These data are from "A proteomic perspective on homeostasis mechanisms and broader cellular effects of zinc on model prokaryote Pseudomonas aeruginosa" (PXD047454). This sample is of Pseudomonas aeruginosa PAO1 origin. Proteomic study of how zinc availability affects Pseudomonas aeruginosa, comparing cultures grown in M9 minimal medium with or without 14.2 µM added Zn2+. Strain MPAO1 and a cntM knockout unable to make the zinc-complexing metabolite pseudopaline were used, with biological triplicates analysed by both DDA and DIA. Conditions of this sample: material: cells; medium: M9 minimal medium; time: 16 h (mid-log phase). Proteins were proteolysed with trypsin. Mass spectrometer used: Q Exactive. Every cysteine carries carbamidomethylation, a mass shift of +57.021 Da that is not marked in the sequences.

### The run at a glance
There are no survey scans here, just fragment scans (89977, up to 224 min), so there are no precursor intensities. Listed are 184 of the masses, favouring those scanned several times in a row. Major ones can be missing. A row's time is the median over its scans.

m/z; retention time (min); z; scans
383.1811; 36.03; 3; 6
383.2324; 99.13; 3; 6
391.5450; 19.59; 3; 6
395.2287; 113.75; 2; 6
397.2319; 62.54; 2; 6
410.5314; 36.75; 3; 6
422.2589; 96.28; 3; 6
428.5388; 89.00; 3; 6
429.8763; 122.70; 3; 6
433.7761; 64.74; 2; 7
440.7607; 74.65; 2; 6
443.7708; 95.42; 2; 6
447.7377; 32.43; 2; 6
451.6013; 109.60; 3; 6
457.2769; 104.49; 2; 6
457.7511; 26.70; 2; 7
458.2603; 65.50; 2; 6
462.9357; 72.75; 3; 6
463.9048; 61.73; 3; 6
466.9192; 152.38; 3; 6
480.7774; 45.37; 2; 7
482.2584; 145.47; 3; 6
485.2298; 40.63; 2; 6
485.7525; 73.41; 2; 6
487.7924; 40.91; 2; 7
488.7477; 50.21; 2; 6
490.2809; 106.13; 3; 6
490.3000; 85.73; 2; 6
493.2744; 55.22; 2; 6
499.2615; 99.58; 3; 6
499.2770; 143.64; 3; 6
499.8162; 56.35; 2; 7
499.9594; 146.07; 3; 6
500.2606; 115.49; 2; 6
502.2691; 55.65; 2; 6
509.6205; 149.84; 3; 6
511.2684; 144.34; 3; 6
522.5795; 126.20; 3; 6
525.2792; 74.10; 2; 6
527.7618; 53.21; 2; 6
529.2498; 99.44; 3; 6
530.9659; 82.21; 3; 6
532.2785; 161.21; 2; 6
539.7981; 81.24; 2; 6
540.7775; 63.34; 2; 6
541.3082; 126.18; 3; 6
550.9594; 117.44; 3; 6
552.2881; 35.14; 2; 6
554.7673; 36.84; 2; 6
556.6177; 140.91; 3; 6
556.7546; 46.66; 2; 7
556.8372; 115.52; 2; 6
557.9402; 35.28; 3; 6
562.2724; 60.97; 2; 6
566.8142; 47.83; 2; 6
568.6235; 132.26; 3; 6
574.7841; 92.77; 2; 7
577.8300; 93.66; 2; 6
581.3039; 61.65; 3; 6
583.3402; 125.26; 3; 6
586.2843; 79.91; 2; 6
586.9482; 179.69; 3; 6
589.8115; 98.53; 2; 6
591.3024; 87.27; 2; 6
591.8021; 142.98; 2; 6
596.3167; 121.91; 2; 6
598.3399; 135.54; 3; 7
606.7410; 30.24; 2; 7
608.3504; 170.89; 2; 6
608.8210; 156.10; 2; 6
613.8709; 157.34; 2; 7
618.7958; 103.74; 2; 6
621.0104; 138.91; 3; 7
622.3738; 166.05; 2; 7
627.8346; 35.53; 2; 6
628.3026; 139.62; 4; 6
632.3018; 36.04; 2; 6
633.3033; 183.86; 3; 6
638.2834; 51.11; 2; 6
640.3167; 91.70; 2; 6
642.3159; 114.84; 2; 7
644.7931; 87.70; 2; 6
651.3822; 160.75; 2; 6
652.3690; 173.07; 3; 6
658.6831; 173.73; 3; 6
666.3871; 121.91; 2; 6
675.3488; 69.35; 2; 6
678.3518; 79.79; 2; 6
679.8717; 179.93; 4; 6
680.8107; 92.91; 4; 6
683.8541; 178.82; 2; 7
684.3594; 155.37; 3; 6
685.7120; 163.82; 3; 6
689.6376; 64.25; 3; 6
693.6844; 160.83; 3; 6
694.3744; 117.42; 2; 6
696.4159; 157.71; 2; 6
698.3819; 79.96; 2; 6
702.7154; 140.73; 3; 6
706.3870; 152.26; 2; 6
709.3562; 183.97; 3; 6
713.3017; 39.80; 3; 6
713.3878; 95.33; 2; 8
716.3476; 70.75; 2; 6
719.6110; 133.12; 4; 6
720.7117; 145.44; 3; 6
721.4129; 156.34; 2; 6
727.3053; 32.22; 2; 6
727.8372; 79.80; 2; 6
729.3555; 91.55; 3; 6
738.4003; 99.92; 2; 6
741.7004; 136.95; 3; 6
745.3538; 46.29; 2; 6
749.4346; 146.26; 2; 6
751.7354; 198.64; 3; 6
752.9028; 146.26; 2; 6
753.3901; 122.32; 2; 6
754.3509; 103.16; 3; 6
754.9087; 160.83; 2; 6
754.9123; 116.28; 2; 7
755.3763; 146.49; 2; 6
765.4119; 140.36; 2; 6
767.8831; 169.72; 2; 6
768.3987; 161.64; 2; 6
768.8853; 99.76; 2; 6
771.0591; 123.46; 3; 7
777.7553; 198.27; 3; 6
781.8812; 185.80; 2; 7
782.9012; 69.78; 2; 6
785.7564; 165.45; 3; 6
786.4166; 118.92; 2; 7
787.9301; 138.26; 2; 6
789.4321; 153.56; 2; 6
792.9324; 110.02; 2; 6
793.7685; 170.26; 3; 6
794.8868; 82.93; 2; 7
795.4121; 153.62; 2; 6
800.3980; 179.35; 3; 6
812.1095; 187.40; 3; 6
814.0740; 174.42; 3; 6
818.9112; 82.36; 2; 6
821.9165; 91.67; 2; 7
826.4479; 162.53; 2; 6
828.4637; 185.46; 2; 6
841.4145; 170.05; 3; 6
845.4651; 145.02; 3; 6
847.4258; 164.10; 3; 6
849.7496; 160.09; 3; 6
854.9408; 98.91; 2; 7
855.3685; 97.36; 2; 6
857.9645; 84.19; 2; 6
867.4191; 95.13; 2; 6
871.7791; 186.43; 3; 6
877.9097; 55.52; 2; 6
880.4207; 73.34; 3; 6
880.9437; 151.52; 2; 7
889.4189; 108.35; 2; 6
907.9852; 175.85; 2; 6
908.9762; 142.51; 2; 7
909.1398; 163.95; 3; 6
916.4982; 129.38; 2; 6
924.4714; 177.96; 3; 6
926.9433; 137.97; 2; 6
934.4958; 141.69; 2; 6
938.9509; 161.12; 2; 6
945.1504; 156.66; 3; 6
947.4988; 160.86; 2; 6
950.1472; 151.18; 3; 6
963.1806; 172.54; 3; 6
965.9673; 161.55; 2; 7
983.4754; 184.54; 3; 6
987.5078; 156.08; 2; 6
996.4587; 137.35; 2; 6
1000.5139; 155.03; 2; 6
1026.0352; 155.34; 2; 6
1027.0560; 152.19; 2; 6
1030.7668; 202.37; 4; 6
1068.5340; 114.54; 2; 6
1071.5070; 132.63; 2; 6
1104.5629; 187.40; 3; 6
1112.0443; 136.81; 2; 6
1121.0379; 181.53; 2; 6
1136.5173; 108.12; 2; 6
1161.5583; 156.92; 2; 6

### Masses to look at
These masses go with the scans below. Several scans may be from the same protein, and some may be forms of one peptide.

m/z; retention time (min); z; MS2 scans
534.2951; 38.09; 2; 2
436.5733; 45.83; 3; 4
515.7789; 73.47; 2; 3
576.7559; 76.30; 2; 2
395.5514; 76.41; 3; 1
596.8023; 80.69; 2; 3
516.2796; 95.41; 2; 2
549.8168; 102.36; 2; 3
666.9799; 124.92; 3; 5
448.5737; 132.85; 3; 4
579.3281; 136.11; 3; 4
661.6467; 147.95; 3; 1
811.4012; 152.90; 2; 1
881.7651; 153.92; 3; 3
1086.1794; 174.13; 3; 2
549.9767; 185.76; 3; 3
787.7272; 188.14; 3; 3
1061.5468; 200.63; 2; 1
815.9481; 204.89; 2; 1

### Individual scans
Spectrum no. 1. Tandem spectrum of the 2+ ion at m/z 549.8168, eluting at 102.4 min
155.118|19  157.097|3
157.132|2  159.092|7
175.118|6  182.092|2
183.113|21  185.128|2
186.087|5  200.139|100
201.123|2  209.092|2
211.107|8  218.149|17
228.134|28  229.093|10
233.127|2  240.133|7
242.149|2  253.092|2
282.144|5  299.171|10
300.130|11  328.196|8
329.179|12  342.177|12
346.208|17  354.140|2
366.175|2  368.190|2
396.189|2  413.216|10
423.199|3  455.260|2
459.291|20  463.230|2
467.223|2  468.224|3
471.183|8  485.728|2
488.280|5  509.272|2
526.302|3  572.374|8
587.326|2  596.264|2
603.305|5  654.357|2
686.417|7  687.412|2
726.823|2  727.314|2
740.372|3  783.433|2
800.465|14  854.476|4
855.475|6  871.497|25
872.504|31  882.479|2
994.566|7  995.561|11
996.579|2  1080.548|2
Candidate: NLANNLLQAK
Estimated confidence: 0.99
Identified fragments: 218.15: y2, 346.21: y3, 459.29: y4, 572.37: y5, 686.42: y6, 800.47: y7, 871.50: y8, 228.13: b2, 299.17: b3, 413.22: b4, 201.12: y2-NH3, 328.20: y3-H2O, 329.18: y3-NH3, 783.43: y7-NH3, 854.48: y8-NH3, 211.11: b2-NH3, 282.14: b3-NH3, 396.19: b4-NH3, 200.14: a2, 157.13: int. LA-CO, 185.13: int. LA, 186.09: int. AN, 229.09: int. NN, 242.15: int. LQ, 300.13: int. ANN, 342.18: int. NNL, 455.26: int. NNLL

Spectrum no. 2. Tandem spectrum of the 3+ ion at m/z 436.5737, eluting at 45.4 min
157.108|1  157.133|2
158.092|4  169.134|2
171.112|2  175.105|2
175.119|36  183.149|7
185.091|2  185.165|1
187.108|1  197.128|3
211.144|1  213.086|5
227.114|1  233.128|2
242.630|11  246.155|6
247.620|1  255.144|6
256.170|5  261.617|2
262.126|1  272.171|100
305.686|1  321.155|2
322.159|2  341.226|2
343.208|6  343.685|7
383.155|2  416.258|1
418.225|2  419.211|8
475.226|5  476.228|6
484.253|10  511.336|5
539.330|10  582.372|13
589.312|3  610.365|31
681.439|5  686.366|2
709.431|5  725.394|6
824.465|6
Candidate: VSRPVAVDPDPR
Estimated confidence: 0.99
Identified fragments: 175.12: y1, 272.17: y2, 484.25: y4, 242.63: y4++, 187.11: b2, 343.21: b3, 539.33: b5, 610.37: b6, 305.69: b6++, 709.43: b7, 824.47: b8, 157.11: y1-H2O, 158.09: y1-NH3, 255.14: y2-NH3, 511.34: a5, 582.37: a6, 681.44: a7, 169.13: int. PV-CO, 171.11: int. VA, 185.09: int. DP-CO, 197.13: int. PV, 213.09: int. DP

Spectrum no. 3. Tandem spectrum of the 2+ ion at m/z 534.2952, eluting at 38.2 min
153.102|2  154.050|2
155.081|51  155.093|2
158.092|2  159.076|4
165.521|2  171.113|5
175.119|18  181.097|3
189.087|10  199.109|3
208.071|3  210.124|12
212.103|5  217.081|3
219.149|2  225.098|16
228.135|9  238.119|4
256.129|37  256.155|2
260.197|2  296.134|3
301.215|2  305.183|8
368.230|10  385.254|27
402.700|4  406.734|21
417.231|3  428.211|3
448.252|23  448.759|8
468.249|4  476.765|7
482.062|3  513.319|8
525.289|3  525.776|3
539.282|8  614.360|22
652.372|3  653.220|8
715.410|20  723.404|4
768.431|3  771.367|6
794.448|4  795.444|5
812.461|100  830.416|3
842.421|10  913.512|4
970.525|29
Candidate: PGTPTTQPLR
Estimated confidence: 0.99
Identified fragments: 175.12: y1, 385.25: y3, 513.32: y4, 614.36: y5, 715.41: y6, 812.46: y7, 406.73: y7++, 913.51: y8, 970.53: y9, 155.08: b2, 256.13: b3, 158.09: y1-NH3, 368.23: y3-NH3, 794.45: y7-H2O, 448.25: y8-H2O++, 476.77: y9-H2O++, 238.12: b3-H2O, 228.14: a3, 525.29: precursor-H2O++, 525.78: precursor-NH3++, 159.08: int. GT, 171.11: int. TP-CO, 181.10: int. TP-H2O, 199.11: int. TP, 428.21: int. PTTQ

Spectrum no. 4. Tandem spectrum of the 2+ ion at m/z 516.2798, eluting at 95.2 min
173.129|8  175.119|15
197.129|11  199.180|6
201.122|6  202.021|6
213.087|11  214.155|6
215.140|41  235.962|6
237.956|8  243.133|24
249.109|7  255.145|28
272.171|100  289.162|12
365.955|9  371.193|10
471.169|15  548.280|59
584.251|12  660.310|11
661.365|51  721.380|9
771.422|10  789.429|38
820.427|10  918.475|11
Candidate: LEQIFEPR
Estimated confidence: 0.99
Identified fragments: 175.12: y1, 272.17: y2, 548.28: y4, 661.37: y5, 789.43: y6, 918.48: y7, 243.13: b2, 371.19: b3, 255.15: y2-NH3, 771.42: y6-H2O, 215.14: a2

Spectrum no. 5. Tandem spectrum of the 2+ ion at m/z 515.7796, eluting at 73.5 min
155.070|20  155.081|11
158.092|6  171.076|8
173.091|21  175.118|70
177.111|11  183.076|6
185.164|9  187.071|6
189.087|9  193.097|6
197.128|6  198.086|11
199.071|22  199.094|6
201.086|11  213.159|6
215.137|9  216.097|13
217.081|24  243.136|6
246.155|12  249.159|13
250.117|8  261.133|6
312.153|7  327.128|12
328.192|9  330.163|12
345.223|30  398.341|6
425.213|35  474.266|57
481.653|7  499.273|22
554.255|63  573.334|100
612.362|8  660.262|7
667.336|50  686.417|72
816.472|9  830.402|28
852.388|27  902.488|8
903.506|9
Candidate: GASELVEVAR
Estimated confidence: 0.99
Identified fragments: 175.12: y1, 246.16: y2, 345.22: y3, 474.27: y4, 573.33: y5, 686.42: y6, 902.49: y8, 216.10: b3, 158.09: y1-NH3, 198.09: b3-H2O, 327.13: b4-H2O, 185.16: int. LV-CO, 189.09: int. SE-CO, 199.07: int. SE-H2O, 213.16: int. LV, 217.08: int. SE, 312.15: int. SEL-H2O, 330.16: int. SEL

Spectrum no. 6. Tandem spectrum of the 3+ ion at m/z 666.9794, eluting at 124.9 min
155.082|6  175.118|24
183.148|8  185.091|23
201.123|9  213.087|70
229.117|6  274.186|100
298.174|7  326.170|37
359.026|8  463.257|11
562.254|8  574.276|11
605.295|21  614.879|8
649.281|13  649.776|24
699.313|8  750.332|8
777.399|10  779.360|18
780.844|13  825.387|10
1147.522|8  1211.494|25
Candidate: IPDIYVSPYHYM[+15.9949]DDVR
Estimated confidence: 0.90
Identified fragments: 175.12: y1, 274.19: y2, 1211.49: y9, 649.78: y10++, 699.31: y11++, 780.84: y12++, 326.17: b3, 1147.52: y9-CH4SO, 183.15: a2, 298.17: a3, 185.09: int. SP, 201.12: int. DI-CO, 213.09: int. PD, 229.12: int. DI, 463.26: int. IYVS

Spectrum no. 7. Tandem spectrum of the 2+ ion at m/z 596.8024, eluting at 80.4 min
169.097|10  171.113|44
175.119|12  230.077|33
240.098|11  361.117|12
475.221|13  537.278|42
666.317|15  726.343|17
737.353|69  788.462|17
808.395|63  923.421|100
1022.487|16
Candidate: GLVDAAEYQAR
Estimated confidence: 0.99
Identified fragments: 175.12: y1, 537.28: y4, 666.32: y5, 737.35: y6, 808.40: y7, 923.42: y8, 1022.49: y9, 171.11: b2

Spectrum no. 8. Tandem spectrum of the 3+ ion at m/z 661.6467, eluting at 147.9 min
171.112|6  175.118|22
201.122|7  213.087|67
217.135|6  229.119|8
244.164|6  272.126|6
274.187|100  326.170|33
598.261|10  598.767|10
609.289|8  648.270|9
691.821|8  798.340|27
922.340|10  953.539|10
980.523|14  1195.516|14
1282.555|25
Against scan 6, this peptide measures about 16.00 Da lighter. Recurring here: scan 6's b3, y1 and y2. Moved by the same mass: that scan's y9 to 1195.52.
Candidate: IPDIYVSPYHYMDDVR
Estimated confidence: 0.90
Identified fragments: 175.12: y1, 274.19: y2, 798.34: y6, 1195.52: y9, 598.26: y9++, 1282.56: y10, 326.17: b3, 201.12: int. DI-CO, 213.09: int. PD, 229.12: int. DI, 598.77: y9++ iso1

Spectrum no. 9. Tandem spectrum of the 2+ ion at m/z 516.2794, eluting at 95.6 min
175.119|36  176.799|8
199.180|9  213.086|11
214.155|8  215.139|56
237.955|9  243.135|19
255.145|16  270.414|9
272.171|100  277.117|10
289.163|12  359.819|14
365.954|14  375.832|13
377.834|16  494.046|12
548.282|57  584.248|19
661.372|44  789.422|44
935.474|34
Same precursor as scan 4 and at about the same time. The peaks in common include that scan's b2, y1, y2, y4, y5 and y6.
Candidate: LEQIFEPR
Estimated confidence: 0.99
Identified fragments: 175.12: y1, 272.17: y2, 548.28: y4, 661.37: y5, 789.42: y6, 243.14: b2, 255.15: y2-NH3, 215.14: a2, 277.12: int. FE

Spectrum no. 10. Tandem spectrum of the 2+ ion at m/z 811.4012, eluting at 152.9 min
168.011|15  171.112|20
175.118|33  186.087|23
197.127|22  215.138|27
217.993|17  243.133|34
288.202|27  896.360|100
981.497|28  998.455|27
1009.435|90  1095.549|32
Candidate: LGVETLIATECEMR
Estimated confidence: 0.90
Identified fragments: 175.12: y1, 896.36: y7, 1009.44: y8, 171.11: b2, 197.13: int. TL-H2O, 215.14: int. TL

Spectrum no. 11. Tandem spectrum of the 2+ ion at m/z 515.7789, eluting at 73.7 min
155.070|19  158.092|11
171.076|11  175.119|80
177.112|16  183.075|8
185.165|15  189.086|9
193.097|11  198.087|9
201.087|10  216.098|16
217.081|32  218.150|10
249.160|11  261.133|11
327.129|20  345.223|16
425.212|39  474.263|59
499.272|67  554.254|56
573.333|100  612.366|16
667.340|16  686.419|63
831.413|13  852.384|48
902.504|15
The same precursor as scan 5 and at about the same time. Shared peaks include scan 5's b3, y1, y3, y4, y5, y6 and y8.
Candidate: GASELVEVAR
Estimated confidence: 0.99
Identified fragments: 175.12: y1, 345.22: y3, 474.26: y4, 573.33: y5, 686.42: y6, 902.50: y8, 216.10: b3, 158.09: y1-NH3, 198.09: b3-H2O, 327.13: b4-H2O, 189.09: int. SE-CO, 217.08: int. SE

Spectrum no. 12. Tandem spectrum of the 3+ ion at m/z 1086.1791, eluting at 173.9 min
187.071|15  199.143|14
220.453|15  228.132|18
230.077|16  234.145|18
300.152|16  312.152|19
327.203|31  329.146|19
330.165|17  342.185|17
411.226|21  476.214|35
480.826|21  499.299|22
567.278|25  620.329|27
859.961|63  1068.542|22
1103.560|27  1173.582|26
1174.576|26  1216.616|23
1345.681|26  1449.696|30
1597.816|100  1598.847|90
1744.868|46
Candidate: no confident match

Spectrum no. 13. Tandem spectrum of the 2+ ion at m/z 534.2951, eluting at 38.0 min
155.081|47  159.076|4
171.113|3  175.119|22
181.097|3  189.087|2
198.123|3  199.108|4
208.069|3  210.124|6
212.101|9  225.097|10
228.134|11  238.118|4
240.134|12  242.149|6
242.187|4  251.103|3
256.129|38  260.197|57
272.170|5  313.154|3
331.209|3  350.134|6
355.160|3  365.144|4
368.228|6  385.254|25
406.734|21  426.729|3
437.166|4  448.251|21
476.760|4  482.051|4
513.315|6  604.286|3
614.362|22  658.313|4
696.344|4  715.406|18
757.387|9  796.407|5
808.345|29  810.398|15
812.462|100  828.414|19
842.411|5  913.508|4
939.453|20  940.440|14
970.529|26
Same precursor as scan 3 and at about the same time. Recurring here: scan 3's y3, y4, y5, y6, y7, y7++, y8 and y9.
Candidate: PGTPTTQPLR
Estimated confidence: 0.99
Identified fragments: 175.12: y1, 385.25: y3, 513.32: y4, 614.36: y5, 715.41: y6, 812.46: y7, 406.73: y7++, 913.51: y8, 970.53: y9, 155.08: b2, 256.13: b3, 368.23: y3-NH3, 448.25: y8-H2O++, 476.76: y9-H2O++, 238.12: b3-H2O, 228.13: a3, 159.08: int. GT, 171.11: int. TP-CO, 181.10: int. TP-H2O, 199.11: int. TP

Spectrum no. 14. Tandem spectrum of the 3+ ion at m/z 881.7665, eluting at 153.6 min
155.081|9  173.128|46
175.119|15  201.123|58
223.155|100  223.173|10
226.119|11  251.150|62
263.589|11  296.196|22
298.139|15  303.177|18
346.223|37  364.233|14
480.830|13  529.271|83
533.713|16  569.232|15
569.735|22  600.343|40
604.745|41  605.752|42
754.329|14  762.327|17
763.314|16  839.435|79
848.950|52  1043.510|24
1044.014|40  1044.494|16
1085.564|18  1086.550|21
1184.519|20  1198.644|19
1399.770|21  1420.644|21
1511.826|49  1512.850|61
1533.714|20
Candidate: LSLEDGPEAVVLHVDDDGPGVPEQR
Estimated confidence: 0.90
Identified fragments: 175.12: y1, 303.18: y2, 529.27: y4, 839.44: y8, 1184.52: y11, 1420.64: y13, 1533.71: y14, 1043.51: y20++, 201.12: b2, 296.20: b3-H2O, 173.13: a2, 298.14: int. PEA, 1044.01: y20++ iso1

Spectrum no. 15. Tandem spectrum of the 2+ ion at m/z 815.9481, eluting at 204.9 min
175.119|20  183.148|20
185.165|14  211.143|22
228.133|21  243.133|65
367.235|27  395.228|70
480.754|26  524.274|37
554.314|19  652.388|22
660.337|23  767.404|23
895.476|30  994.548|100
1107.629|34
Candidate: [-17.0265]-QAVLEIVQDVLHQR
Estimated confidence: 0.99
Identified fragments: 175.12: y1, 652.39: y5, 767.40: y6, 895.48: y7, 994.55: y8, 1107.63: y9, 554.31: y9++, 395.23: b4, 524.27: b5, 367.24: a4, 228.13: int. VQ, 243.13: int. LE

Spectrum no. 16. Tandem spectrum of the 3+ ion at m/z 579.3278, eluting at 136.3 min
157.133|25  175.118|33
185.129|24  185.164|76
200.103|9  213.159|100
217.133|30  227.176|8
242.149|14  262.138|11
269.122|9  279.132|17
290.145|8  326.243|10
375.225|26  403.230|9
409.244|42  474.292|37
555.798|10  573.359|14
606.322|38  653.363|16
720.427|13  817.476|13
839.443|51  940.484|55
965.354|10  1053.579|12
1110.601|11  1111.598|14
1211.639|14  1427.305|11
Candidate: VLLAGATGLTGEHLLDR
Estimated confidence: 0.99
Identified fragments: 175.12: y1, 290.15: y2, 403.23: y3, 653.36: y5, 839.44: y7, 940.48: y8, 1053.58: y9, 1110.60: y10, 555.80: y10++, 1211.64: y11, 606.32: y11++, 213.16: b2, 326.24: b3, 185.16: a2, 157.13: int. LA-CO, 185.13: int. LA, 200.10: int. AGA, 227.18: int. LL, 242.15: int. LAG, 1111.60: y10 iso1

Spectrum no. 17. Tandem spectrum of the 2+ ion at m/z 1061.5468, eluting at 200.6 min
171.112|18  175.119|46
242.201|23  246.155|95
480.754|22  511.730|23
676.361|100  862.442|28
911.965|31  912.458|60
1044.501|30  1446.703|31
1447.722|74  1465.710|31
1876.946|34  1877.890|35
Candidate: VEYVGQMVLAVAADSLETAR
Estimated confidence: 0.60
Identified fragments: 175.12: y1, 246.16: y2, 676.36: y6, 862.44: y8, 1446.70: b14, 1876.95: b18, 171.11: int. AV

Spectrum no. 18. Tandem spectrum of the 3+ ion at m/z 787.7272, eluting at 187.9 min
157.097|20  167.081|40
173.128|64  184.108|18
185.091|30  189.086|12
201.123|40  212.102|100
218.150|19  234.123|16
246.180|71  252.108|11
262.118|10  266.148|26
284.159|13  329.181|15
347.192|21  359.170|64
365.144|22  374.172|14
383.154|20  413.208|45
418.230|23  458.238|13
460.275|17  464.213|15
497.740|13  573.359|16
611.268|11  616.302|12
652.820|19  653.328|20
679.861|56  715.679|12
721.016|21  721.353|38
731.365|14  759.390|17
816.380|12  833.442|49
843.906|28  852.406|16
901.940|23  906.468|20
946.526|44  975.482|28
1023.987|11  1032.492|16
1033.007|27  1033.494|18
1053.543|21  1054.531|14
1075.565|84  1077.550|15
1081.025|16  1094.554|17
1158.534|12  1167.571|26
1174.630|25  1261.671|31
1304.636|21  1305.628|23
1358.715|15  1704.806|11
Candidate: VTPNFVQDGVHNFFNNLGDVK
Estimated confidence: 0.65
Other contenders: VTPNFVQDGVHNFFNNIGDVK, 0.30
Identified fragments (first sequence): 246.18: y2, 418.23: y4, 759.39: y7, 906.47: y8, 1053.54: y9, 1167.57: y10, 1304.64: y11, 652.82: y11++, 852.41: y15++, 901.94: y16++, 975.48: y17++, 1032.49: y18++, 1081.03: y19++, 721.02: y19+++, 201.12: b2, 843.91: y15-NH3++, 1023.99: y18-NH3++, 173.13: a2, 359.17: int. PNF, 458.24: int. PNFV, 653.33: y11++ iso1, 721.35: y19+++ iso1, 1305.63: y11 iso1
Another precursor seems to contribute: ESPSVEIMELIEAK, 2+, precursor 787.90. Ions: 218.15: y2, 347.19: y3, 460.28: y4, 573.36: y5, 833.44: y7, 946.53: y8, 1075.57: y9, 1174.63: y10, 1261.67: y11, 1358.72: y12

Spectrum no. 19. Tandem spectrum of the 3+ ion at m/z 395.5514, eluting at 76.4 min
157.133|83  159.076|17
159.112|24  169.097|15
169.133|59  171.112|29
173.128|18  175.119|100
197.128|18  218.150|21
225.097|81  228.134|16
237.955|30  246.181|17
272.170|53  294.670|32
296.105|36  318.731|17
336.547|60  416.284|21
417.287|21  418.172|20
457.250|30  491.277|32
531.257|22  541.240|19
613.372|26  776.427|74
Candidate: ALSHYEVIPR
Estimated confidence: 0.90
Identified fragments: 175.12: y1, 272.17: y2, 613.37: y5, 776.43: y6, 457.25: b8++, 157.13: a2

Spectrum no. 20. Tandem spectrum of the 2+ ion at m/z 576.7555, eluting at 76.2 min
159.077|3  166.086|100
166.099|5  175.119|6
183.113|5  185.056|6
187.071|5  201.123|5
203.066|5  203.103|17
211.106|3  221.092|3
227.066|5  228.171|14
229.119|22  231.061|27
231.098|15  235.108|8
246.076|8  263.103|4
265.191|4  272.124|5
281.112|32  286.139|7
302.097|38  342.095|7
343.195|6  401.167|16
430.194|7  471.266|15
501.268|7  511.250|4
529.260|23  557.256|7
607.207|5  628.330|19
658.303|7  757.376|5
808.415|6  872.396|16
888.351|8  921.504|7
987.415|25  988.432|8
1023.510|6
Candidate: VKDGEVEDDF
Estimated confidence: 0.99
Identified fragments: 166.09: y1, 281.11: y2, 228.17: b2, 343.20: b3, 529.26: b5, 628.33: b6, 757.38: b7, 872.40: b8, 987.42: b9, 263.10: y2-H2O, 511.25: b5-H2O, 501.27: a5, 159.08: int. GE-CO, 187.07: int. GE, 201.12: int. EV-CO, 203.07: int. DD-CO, 211.11: int. EV-H2O, 229.12: int. EV, 231.06: int. DD, 286.14: int. GEV, 302.10: int. DGE, 401.17: int. DGEV, 430.19: int. KDGE

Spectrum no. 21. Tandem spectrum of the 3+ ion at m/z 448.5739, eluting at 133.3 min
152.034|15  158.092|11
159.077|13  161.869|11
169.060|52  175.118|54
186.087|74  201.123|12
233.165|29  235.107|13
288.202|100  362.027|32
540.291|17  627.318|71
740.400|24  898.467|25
Candidate: GQLFSAISHDLR
Estimated confidence: 0.99
Identified fragments: 175.12: y1, 288.20: y2, 540.29: y4, 627.32: y5, 740.40: y6, 898.47: y8, 186.09: b2, 169.06: b2-NH3, 158.09: a2, 159.08: int. SA, 201.12: int. IS, 235.11: int. FS

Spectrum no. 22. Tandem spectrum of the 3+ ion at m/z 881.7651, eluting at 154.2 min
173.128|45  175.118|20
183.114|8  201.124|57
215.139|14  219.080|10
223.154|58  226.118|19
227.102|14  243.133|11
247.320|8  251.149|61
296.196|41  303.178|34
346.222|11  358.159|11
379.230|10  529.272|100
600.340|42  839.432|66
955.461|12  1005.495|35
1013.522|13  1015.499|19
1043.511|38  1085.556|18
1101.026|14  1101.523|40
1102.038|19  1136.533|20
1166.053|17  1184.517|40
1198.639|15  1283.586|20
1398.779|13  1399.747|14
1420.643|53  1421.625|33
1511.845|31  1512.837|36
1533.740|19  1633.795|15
The same precursor as scan 14. The peaks in common include that scan's y1, y2, y4, y8, y11, y13, y14 and y20++.
Candidate: LSLEDGPEAVVLHVDDDGPGVPEQR
Estimated confidence: 0.90
Identified fragments: 175.12: y1, 303.18: y2, 529.27: y4, 839.43: y8, 1184.52: y11, 1283.59: y12, 1420.64: y13, 1533.74: y14, 1043.51: y20++, 1101.03: y21++, 201.12: b2, 183.11: b2-H2O, 296.20: b3-H2O, 173.13: a2, 215.14: int. LE-CO, 223.15: int. LH-CO, 227.10: int. PE, 243.13: int. LE, 251.15: int. LH, 358.16: int. LED

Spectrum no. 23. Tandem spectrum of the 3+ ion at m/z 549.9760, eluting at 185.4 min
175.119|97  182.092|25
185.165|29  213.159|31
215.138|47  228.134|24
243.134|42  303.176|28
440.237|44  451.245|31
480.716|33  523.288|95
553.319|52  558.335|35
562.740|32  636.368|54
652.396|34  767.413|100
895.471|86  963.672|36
Against scan 15, this peptide measures about 17.02 Da heavier. Recurring here: scan 15's y1, y5, y6 and y7.
Candidate: QAVLEIVQDVLHQR
Estimated confidence: 0.99
Identified fragments: 175.12: y1, 303.18: y2, 440.24: y3, 553.32: y4, 652.40: y5, 767.41: y6, 895.47: y7, 182.09: b2-H2O, 523.29: b5-H2O, 636.37: b6-H2O, 185.17: int. VL-CO, 213.16: int. VL, 215.14: int. LE-CO, 228.13: int. VQ, 243.13: int. LE

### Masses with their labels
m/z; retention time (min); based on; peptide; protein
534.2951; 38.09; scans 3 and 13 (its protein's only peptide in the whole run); PGTPTTQPLR; Probable metal transporter (Q9I447) (rests on one peptide)
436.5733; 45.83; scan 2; VSRPVAVDPDPR; PA0335
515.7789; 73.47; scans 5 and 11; GASELVEVAR; gtrS
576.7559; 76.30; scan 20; VKDGEVEDDF; VacJ family lipoprotein (Q9I043)
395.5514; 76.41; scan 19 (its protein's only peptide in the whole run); ALSHYEVIPR; tRNA threonylcarbamoyladenosine biosynthesis protein TsaB (Q9HXV5) (rests on one peptide)
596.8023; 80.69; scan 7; GLVDAAEYQAR; PA0335
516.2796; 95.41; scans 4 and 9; LEQIFEPR; gtrS
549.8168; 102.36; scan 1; NLANNLLQAK; VacJ family lipoprotein (Q9I043)
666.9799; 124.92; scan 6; IPDIYVSPYHYM[+15.9949]DDVR; VacJ family lipoprotein (Q9I043)
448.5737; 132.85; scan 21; GQLFSAISHDLR; gtrS
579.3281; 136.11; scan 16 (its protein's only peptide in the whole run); VLLAGATGLTGEHLLDR; Oxidoreductase (Q9HX10) (rests on one peptide)
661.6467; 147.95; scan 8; IPDIYVSPYHYMDDVR; VacJ family lipoprotein (Q9I043)
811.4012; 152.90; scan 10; LGVETLIATECEMR; PA0335
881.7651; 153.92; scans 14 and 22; LSLEDGPEAVVLHVDDDGPGVPEQR; gtrS
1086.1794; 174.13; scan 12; not assigned; -
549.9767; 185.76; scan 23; QAVLEIVQDVLHQR; gtrS
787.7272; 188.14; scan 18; VTPNFVQDGVHNFFNNLGDVK (I or L uncertain); VacJ family lipoprotein (Q9I043)
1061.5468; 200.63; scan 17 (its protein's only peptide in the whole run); VEYVGQMVLAVAADSLETAR (uncertain); xdhB, if the peptide is right (rests on one peptide)
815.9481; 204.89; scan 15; [-17.0265]-QAVLEIVQDVLHQR; gtrS

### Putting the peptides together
- Scans 1, 6, 8, 18 and 20: 4 peptides of VacJ family lipoprotein (PA2800, Q9I043). These scans cover residues 66-96, 166-181 and 225-234 of its 234 residues.
- Scans 2, 7 and 10: 3 peptides of Histidinol-phosphatase (PA0335, Q9I6F6). These scans cover residues 29-39, 125-138 and 190-201 of its 217 residues.
- Scans 4, 5, 9, 11, 14, 15, 21, 22 and 23: 5 peptides of Sensor histidine kinase GtrS (gtrS, Q9HZ47). These scans cover residues 102-115, 246-255, 272-283 and 391-423 of its 473 residues.